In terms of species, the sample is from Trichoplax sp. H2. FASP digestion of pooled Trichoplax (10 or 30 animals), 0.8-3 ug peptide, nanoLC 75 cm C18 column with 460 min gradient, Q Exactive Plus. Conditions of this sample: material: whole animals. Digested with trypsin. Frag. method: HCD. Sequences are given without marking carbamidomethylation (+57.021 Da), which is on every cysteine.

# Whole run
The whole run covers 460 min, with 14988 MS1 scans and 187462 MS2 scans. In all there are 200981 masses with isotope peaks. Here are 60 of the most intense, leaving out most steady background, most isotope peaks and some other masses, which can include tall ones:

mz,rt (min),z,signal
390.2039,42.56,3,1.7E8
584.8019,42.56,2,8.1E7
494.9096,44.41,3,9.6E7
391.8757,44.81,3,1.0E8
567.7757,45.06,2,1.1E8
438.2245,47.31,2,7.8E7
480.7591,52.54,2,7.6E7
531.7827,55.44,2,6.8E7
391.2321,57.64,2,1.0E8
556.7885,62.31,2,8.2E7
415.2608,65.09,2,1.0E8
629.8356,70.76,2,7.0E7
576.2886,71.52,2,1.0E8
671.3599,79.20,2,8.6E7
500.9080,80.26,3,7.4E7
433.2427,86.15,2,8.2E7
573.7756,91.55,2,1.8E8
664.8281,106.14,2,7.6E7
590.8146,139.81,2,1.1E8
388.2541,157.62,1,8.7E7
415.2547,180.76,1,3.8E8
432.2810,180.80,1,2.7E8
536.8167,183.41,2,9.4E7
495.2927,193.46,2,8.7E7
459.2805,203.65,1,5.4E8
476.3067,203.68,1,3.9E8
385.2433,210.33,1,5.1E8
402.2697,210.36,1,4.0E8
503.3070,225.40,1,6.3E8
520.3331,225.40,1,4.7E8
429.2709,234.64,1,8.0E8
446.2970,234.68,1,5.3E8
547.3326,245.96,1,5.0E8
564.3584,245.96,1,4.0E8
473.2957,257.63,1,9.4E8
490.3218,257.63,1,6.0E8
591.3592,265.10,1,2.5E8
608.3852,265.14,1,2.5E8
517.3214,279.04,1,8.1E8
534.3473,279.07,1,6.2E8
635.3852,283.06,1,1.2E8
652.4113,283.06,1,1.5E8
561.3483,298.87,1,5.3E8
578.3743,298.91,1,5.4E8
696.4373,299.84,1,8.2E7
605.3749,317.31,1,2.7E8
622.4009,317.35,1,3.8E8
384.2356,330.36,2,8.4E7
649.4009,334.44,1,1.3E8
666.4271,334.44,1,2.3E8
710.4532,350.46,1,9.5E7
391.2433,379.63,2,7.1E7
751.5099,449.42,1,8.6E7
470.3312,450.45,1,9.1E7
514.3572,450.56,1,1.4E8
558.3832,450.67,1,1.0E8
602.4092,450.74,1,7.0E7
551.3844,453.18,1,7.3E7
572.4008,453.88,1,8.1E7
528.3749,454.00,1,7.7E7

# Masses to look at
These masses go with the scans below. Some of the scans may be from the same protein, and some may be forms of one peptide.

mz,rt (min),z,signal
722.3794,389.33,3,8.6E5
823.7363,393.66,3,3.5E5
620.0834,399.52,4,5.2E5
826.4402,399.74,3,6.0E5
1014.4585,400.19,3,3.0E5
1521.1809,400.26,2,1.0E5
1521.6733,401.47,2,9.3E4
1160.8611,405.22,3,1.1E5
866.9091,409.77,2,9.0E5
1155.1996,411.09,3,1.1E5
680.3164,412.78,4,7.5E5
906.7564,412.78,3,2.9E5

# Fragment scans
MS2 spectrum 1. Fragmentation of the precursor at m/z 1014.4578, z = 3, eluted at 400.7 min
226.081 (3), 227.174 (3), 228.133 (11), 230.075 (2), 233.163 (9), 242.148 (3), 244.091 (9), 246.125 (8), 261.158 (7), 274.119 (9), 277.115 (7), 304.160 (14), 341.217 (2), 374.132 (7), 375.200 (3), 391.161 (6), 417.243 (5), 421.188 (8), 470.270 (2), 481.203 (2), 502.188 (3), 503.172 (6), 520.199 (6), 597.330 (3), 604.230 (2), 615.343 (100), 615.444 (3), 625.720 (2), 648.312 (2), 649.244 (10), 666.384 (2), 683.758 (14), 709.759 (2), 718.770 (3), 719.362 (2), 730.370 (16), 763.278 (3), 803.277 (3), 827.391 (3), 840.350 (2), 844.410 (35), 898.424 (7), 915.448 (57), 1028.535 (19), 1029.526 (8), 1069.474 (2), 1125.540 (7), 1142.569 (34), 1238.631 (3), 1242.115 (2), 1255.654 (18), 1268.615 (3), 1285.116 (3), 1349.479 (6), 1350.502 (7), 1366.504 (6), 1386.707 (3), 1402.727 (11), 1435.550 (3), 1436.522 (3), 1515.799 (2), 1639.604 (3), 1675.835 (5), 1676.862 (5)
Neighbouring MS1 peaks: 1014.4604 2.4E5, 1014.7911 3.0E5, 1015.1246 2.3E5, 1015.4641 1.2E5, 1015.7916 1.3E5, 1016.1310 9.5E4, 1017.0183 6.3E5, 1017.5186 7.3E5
Leading candidate: QDFEENGSMDNVCLFLNLANDPTIER, 0.99
Labelled peaks: 226.08 [b2-H2O], 228.13 [int LN], 230.08 [int DN], 233.16 [int LF-CO], 244.09 [b2], 246.13 [int CL-CO], 261.16 [int LF], 274.12 [int CL], 277.12 [int FE], 304.16 [y2], 341.22 [int LNL], 374.13 [b3-NH3], 375.20 [int FLN], 391.16 [b3], 417.24 [y3], 421.19 [int CLF], 502.19 [b4-H2O], 503.17 [b4-NH3], 520.20 [b4], 597.33 [y5-H2O], 615.34 [y5], 649.24 [b5], 730.37 [y6], 763.28 [b6], 803.28 [b7-NH3], 827.39 [y7-NH3], 844.41 [y7], 898.42 [y8-NH3], 915.45 [y8], 1028.54 [y9], 1125.54 [y10-NH3], 1142.57 [y10], 1238.63 [y11-NH3], 1255.65 [y11], 1349.48 [b12-NH3], 1366.50 [b12], 1402.73 [y12], 1515.80 [y13], 1639.60 [b14], 1675.84 [y14]

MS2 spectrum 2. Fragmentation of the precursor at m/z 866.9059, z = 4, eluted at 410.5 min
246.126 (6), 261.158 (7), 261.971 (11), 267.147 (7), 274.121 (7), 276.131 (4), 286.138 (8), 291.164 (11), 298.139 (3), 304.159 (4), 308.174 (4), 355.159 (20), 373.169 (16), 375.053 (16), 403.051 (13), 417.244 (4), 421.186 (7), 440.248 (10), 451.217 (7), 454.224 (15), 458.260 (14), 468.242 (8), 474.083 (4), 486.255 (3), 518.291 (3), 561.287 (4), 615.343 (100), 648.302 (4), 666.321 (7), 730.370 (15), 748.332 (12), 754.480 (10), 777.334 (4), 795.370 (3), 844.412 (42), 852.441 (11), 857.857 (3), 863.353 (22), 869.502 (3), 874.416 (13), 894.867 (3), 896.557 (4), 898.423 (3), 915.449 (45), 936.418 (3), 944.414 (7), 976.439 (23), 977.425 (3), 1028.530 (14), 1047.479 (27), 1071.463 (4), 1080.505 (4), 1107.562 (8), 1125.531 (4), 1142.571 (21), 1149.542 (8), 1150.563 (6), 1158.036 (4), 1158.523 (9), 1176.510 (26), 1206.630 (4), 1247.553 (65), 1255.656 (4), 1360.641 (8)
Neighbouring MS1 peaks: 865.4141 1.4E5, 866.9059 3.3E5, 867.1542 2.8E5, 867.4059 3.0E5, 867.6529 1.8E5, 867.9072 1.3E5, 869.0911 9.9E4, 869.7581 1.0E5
Leading candidate: FFKQDFEENGSMDNVCLFLNLANDPTIER with an M+1 precursor, 0.85; other, 0.15
Labelled peaks: 267.15 [a2], 304.16 [y2], 308.17 [y5++], 417.24 [y3], 421.19 [int CLF], 518.29 [y4], 615.34 [y5], 648.30 [b5-H2O], 666.32 [b5], 730.37 [y6], 795.37 [b6-H2O], 844.41 [y7], 894.87 [b15++], 898.42 [y8-NH3], 915.45 [y8], 1028.53 [y9], 1071.46 [b8], 1142.57 [y10], 1255.66 [y11]

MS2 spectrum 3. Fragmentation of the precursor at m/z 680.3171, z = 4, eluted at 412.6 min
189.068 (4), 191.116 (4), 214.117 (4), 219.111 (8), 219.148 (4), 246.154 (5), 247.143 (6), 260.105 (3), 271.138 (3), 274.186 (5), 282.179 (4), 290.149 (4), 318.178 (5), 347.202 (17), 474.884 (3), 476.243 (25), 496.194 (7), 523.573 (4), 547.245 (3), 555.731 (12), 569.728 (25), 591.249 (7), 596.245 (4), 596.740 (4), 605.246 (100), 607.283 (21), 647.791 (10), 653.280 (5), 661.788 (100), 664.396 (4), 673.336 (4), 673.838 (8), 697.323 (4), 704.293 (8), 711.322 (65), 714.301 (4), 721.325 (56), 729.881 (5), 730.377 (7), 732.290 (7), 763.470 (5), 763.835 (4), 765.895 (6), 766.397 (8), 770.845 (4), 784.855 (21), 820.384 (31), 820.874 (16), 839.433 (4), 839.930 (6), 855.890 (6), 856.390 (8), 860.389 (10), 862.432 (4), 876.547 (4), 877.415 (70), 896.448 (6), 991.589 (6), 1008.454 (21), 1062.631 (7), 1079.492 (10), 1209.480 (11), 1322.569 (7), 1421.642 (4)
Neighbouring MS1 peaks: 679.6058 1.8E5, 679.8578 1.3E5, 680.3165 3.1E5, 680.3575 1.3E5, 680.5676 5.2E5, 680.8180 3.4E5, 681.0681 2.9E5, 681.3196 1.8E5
Leading candidate: GIHDDHSDNFAIVFAAMGVNMETAR, 0.99
Labelled peaks: 189.07 [int MG], 191.12 [int FA-CO], 214.12 [int VN], 219.11 [int FA], 219.15 [int VF-CO], 246.15 [y2], 247.14 [int VF], 260.11 [int AMG], 271.14 [int GVN], 290.15 [int FAA], 318.18 [int VFA], 347.20 [y3], 476.24 [y4], 496.19 [b9++], 523.57 [b14+++], 569.73 [b10++], 596.25 [b11-H2O++], 605.25 [b11++], 607.28 [y5], 653.28 [b12-NH3++], 661.79 [b12++], 704.29 [y6-NH3], 711.32 [b13++], 721.33 [y6], 784.86 [b14++], 855.89 [b16++], 856.39 [b16++ iso1], 860.39 [y8-NH3], 877.42 [y8], 1008.45 [y9], 1079.49 [y10], 1209.48 [b11], 1322.57 [b12], 1421.64 [b13]

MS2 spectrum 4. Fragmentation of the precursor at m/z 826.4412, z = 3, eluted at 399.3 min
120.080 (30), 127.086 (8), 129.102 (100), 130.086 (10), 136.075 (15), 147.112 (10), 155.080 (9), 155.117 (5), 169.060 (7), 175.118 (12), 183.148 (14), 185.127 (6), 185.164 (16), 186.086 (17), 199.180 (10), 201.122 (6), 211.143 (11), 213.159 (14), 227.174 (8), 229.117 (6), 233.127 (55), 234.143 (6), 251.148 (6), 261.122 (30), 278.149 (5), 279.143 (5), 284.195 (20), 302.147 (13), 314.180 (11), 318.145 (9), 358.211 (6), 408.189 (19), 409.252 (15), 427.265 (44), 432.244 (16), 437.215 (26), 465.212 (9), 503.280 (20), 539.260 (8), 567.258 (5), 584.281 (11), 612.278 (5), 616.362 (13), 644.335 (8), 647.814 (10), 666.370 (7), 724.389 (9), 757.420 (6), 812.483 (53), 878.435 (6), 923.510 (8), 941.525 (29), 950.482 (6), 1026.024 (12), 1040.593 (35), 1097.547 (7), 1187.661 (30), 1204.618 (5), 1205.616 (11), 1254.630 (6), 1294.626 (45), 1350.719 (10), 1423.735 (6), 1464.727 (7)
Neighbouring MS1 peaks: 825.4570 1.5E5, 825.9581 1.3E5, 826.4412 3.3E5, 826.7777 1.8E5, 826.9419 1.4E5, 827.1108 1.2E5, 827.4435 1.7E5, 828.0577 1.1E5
Leading candidate: GQKIPIFSAAGLPHNDIAAQICR, 0.90
Labelled peaks: 120.08 [F immonium], 169.06 [b2-NH3], 175.12 [y1], 186.09 [b2], 314.18 [b3], 358.21 [int PIF], 409.25 [b4-H2O], 427.27 [b4], 647.81 [y11++], 757.42 [b15-H2O++], 1026.02 [y19++], 1294.63 [y11], 1464.73 [y13]

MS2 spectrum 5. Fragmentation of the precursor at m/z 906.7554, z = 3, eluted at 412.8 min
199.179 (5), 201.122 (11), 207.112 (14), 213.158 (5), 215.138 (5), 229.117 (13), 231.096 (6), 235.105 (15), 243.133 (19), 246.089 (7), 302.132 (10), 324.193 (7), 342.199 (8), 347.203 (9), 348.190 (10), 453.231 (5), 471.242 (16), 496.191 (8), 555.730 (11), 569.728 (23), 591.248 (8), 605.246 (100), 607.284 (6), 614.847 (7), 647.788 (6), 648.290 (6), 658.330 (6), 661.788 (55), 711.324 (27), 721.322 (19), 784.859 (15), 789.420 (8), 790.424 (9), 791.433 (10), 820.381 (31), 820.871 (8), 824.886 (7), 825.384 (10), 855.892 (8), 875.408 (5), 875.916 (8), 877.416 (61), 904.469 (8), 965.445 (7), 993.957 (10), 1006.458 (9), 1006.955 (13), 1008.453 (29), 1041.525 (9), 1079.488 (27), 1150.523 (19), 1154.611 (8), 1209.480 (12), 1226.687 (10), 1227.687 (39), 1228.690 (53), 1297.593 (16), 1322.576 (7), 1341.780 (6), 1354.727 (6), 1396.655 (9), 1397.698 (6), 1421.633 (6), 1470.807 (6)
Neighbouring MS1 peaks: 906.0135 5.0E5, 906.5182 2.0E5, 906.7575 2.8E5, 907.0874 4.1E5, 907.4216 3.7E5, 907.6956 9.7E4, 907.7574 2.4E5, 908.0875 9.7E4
Same neutral mass as scan 3, in a different charge state and at about the same time. Recurring here: that scan's b14++, b16++, y3, y5, y6, y8, y9 and y10.
Leading candidate: GIHDDHSDNFAIVFAAMGVNMETAR, 0.99
Labelled peaks: 213.16 [int IV], 231.10 [int ET], 246.09 [int NM], 302.13 [int ETA], 347.20 [y3], 496.19 [b9++], 569.73 [b10++], 605.25 [b11++], 607.28 [y5], 661.79 [b12++], 711.32 [b13++], 721.32 [y6], 784.86 [b14++], 820.38 [b15++], 855.89 [b16++], 877.42 [y8], 1008.45 [y9], 1079.49 [y10], 1150.52 [y11], 1209.48 [b11], 1297.59 [y12], 1322.58 [b12], 1396.66 [y13], 1421.63 [b13]
Apparently also in the isolation window: EVIELPLLNPELFQR (2+), giving 229.12 [b2], 342.20 [b3], 471.24 [b4], 789.42 [y6], 1226.69 [y10]

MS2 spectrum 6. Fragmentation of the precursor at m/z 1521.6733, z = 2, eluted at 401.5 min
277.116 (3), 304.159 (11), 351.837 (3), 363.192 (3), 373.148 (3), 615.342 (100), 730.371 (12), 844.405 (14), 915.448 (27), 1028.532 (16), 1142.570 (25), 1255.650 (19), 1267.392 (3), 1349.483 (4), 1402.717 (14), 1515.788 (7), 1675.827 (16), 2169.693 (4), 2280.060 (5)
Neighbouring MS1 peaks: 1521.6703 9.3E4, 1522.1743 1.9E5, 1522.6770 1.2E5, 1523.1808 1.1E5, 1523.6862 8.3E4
Relative to scan 1, the neutral mass is about 0.98 Da heavier. The peaks in common include that scan's y7, y8, y9, y10, y11, y12, y13 and y14.
Leading candidate: QDFEEN[+0.9840]GSMDNVCLFLNLANDPTIER, 0.60; QDFEENGSMDN[+0.9840]VCLFLNLANDPTIER, 0.25
Labelled peaks, assuming the first: 277.12 [int FE], 304.16 [y2], 373.15 [b3-H2O], 615.34 [y5], 730.37 [y6], 844.41 [y7], 915.45 [y8], 1028.53 [y9], 1142.57 [y10], 1255.65 [y11], 1349.48 [b12-H2O], 1402.72 [y12], 1515.79 [y13], 1675.83 [y14]

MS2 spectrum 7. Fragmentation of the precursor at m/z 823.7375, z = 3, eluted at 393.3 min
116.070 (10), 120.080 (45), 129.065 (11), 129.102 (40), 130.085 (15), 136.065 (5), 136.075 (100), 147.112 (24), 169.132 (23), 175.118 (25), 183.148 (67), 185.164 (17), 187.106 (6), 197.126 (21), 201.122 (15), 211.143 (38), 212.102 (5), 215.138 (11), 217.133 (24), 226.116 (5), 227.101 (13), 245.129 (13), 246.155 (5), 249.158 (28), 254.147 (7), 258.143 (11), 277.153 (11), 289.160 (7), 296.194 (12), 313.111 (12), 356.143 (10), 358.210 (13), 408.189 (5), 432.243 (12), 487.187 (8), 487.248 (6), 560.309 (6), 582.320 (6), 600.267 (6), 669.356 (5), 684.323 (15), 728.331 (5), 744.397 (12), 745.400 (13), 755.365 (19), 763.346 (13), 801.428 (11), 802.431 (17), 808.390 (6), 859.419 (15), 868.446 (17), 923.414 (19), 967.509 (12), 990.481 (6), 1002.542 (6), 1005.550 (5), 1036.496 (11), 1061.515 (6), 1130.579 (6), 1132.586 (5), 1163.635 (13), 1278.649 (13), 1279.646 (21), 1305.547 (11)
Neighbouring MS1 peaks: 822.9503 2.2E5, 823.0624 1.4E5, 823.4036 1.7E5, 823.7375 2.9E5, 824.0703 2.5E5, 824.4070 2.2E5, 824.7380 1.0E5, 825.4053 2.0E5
Leading candidate: IYPEEMIQTGISAIDTM[+15.9949]NSIAR, 0.90
Labelled peaks: 136.08 [Y immonium], 175.12 [y1], 246.16 [y2], 249.16 [a2], 258.14 [int GIS], 277.15 [b2], 356.14 [int PEE], 560.31 [y5], 600.27 [int PEEMI], 744.40 [y7-CH4SO], 808.39 [y7], 859.42 [y8-CH4SO], 923.41 [y8], 1036.50 [y9]

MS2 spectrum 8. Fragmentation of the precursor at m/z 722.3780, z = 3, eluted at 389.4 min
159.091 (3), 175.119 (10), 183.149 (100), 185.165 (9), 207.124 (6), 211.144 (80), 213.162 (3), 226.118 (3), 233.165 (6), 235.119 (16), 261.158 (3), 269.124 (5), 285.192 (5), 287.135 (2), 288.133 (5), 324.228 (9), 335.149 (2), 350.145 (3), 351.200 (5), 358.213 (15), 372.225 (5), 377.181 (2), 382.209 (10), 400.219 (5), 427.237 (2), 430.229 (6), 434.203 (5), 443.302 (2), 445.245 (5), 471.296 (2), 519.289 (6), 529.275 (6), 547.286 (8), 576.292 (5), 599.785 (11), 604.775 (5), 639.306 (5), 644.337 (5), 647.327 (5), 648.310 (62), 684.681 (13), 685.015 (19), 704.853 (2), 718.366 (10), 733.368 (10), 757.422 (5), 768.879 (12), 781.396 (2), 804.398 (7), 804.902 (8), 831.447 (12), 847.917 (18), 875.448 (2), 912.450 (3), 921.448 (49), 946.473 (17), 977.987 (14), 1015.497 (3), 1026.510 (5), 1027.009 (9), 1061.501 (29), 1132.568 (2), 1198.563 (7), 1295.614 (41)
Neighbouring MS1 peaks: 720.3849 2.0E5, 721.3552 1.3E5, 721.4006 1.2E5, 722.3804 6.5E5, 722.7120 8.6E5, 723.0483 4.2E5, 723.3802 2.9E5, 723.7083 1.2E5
Leading candidate: IPIFSAAGLPHN[+0.9840]DIAAQICR, 0.99
Labelled peaks: 175.12 [y1], 183.15 [a2], 207.12 [int PH-CO], 211.14 [b2], 233.17 [int IF-CO], 235.12 [int PH], 261.16 [int IF], 287.14 [int SAAG], 324.23 [b3], 335.15 [y2], 350.15 [int PHN[+0.9840]], 358.21 [int PIF], 377.18 [int FSAA], 443.30 [a4], 445.25 [int PIFS], 471.30 [b4], 576.29 [y4], 599.79 [y10++], 639.31 [y11-H2O++], 647.33 [y5], 648.31 [y11++], 684.68 [y19+++], 685.02 [y19+++ iso1], 704.85 [y12++], 718.37 [y6], 733.37 [y13++], 757.42 [b8], 768.88 [y14++], 804.40 [y15++], 804.90 [y15++ iso1], 831.45 [y7], 847.92 [y16++], 912.45 [y17-H2O++], 921.45 [y17++], 946.47 [y8], 977.99 [y18++], 1026.51 [y19++], 1027.01 [y19++ iso1], 1061.50 [y9], 1198.56 [y10], 1295.61 [y11]

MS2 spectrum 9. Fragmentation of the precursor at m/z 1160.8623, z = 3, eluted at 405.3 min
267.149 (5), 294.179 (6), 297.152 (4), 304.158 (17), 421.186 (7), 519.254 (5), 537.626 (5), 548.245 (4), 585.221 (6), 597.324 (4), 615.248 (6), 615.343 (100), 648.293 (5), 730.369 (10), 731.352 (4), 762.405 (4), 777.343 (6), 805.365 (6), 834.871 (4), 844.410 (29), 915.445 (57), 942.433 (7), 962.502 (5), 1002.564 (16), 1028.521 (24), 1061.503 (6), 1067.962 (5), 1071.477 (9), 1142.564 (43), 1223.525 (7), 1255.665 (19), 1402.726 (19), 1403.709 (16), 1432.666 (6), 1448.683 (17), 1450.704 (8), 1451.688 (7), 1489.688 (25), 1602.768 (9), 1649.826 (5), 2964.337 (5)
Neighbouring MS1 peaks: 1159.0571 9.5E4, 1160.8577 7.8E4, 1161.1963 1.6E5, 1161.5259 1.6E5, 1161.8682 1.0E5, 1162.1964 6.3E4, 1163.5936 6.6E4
Compared with scan 1, the neutral mass is about 439.21 Da heavier. Recurring here: scan 1's y5, y6, y7, y8, y9, y10, y11 and y12.
Leading candidate: FFKQDFEEN[+0.9840]GSM[+15.9949]DNVCLFLNLANDPTIER, 0.65; FFKQDFEENGSM[+15.9949]DN[+0.9840]VCLFLNLANDPTIER, 0.20; other, 0.15
Labelled peaks, assuming the first: 267.15 [a2], 304.16 [y2], 421.19 [int CLF], 519.25 [int FKQD], 597.32 [y5-H2O], 615.34 [y5], 730.37 [y6], 844.41 [y7], 915.45 [y8], 942.43 [b7], 1028.52 [y9], 1071.48 [b8], 1142.56 [y10], 1255.67 [y11], 1402.73 [y12]

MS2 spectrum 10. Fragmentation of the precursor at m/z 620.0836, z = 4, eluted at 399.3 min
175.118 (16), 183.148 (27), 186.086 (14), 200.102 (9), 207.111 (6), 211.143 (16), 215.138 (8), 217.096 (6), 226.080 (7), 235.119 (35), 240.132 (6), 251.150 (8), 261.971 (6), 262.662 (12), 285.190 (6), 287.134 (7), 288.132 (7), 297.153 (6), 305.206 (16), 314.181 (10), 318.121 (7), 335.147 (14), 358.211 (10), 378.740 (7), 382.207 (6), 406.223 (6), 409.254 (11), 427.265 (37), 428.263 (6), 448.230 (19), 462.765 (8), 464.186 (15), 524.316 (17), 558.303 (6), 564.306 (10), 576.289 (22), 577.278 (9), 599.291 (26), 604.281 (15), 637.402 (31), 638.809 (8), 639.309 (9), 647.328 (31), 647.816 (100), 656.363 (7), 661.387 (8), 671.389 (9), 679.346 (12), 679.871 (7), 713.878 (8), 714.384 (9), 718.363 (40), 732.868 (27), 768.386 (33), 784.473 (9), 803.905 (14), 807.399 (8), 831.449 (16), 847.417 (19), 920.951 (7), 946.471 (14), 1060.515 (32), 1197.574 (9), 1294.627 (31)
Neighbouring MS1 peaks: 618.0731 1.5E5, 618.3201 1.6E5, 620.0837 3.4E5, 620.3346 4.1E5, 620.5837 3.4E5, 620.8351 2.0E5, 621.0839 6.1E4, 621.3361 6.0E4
The same neutral mass as scan 4, in a different charge state and at about the same time. Recurring here: that scan's b2, b3, b4, y1, y11 and y11++.
Leading candidate: GQKIPIFSAAGLPHNDIAAQICR, 0.99
Labelled peaks: 175.12 [y1], 183.15 [int IP-CO], 186.09 [b2], 200.10 [int AQ], 211.14 [int IP], 235.12 [int PH], 262.66 [b5++], 287.13 [int SAAG], 297.15 [b3-NH3], 314.18 [b3], 318.12 [y2-NH3], 335.15 [y2], 358.21 [int PIF], 409.25 [b4-H2O], 427.27 [b4], 448.23 [y3], 462.77 [b9-H2O++], 464.19 [int PHND], 524.32 [b5], 576.29 [y4], 599.29 [y10++], 637.40 [b6], 638.81 [y11-H2O++], 639.31 [y11-NH3++], 647.33 [y5], 647.82 [y11++], 718.36 [y6], 732.87 [y13++], 768.39 [y14++], 784.47 [b7], 803.91 [y15++], 831.45 [y7], 847.42 [y16++], 920.95 [y17++], 946.47 [y8], 1060.52 [y9], 1197.57 [y10], 1294.63 [y11]

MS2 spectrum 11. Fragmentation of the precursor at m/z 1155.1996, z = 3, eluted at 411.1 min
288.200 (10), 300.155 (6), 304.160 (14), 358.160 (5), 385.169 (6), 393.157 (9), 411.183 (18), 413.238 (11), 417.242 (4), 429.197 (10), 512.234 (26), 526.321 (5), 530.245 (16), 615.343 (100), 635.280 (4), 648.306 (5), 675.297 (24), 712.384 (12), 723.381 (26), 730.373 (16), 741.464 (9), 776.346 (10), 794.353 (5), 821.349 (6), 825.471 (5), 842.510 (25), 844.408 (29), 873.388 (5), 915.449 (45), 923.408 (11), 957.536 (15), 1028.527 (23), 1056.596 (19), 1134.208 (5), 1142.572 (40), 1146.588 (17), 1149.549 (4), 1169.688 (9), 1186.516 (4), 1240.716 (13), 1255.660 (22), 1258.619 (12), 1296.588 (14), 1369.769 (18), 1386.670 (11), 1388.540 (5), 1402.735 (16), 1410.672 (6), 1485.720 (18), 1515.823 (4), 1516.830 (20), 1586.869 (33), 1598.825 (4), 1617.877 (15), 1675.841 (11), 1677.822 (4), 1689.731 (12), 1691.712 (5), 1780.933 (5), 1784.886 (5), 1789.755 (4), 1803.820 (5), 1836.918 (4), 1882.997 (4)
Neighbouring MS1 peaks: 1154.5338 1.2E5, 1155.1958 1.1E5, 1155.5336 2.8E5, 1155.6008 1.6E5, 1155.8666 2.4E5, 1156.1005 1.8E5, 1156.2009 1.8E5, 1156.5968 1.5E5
Relative to scan 1, the neutral mass is about 422.23 Da heavier. Recurring here: that scan's y7, y8, y9, y10, y11, y12, y13 and y14.
Leading candidate: FFKQDFEENGSMDNVCLFLNLANDPTIER, 0.90
Labelled peaks: 304.16 [y2], 417.24 [y3], 615.34 [y5], 648.31 [b5-H2O], 730.37 [y6], 844.41 [y7], 915.45 [y8], 1028.53 [y9], 1142.57 [y10], 1255.66 [y11], 1402.74 [y12], 1515.82 [y13], 1675.84 [y14]

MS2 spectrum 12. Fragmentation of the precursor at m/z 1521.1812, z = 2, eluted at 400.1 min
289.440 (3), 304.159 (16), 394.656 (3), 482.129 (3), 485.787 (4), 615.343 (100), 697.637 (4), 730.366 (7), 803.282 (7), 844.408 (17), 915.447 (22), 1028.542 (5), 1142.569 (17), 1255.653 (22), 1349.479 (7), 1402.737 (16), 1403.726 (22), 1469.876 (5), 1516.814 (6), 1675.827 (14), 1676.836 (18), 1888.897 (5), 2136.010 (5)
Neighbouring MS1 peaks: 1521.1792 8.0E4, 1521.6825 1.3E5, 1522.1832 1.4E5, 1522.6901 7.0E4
The same neutral mass as scan 1, at another charge. The peaks in common include that scan's y5, y6, y7, y8, y10, y11, y12 and y14.
Leading candidate: QDFEENGSMDNVCLFLNLANDPTIER, 0.90
Labelled peaks: 304.16 [y2], 615.34 [y5], 730.37 [y6], 803.28 [b7-NH3], 844.41 [y7], 915.45 [y8], 1142.57 [y10], 1255.65 [y11], 1349.48 [b12-NH3], 1402.74 [y12], 1675.83 [y14], 1676.84 [y14 iso1]

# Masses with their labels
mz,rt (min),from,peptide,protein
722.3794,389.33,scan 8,IPIFSAAGLPHN[+0.9840]DIAAQICR,Vacuolar proton pump subunit B (B3SAY3)
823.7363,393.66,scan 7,IYPEEMIQTGISAIDTM[+15.9949]NSIAR,Vacuolar proton pump subunit B (B3SAY3)
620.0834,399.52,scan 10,GQKIPIFSAAGLPHNDIAAQICR,Vacuolar proton pump subunit B (B3SAY3)
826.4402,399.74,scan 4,GQKIPIFSAAGLPHNDIAAQICR,Vacuolar proton pump subunit B (B3SAY3)
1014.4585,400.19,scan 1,QDFEENGSMDNVCLFLNLANDPTIER,Vacuolar proton pump subunit B (B3SAY3)
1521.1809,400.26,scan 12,QDFEENGSMDNVCLFLNLANDPTIER,Vacuolar proton pump subunit B (B3SAY3)
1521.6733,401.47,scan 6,QDFEEN[+0.9840]GSMDNVCLFLNLANDPTIER (uncertain),Vacuolar proton pump subunit B (B3SAY3)
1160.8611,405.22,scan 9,FFKQDFEEN[+0.9840]GSM[+15.9949]DNVCLFLNLANDPTIER (uncertain),Vacuolar proton pump subunit B (B3SAY3)
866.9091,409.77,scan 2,FFKQDFEENGSMDNVCLFLNLANDPTIER with an M+1 precursor,Vacuolar proton pump subunit B (B3SAY3)
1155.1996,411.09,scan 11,FFKQDFEENGSMDNVCLFLNLANDPTIER,Vacuolar proton pump subunit B (B3SAY3)
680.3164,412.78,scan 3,GIHDDHSDNFAIVFAAMGVNMETAR,Vacuolar proton pump subunit B (B3SAY3)
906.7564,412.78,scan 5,GIHDDHSDNFAIVFAAMGVNMETAR,Vacuolar proton pump subunit B (B3SAY3)

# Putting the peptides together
- Scans 1, 2, 3, 4, 5, 6, 7, 8, 9, 10, 11 and 12: 6 peptides of Vacuolar proton pump subunit B (TRIADDRAFT_32492, B3SAY3, Trichoplax adhaerens). These scans cover residues 143-187 and 197-250 of its 496 residues.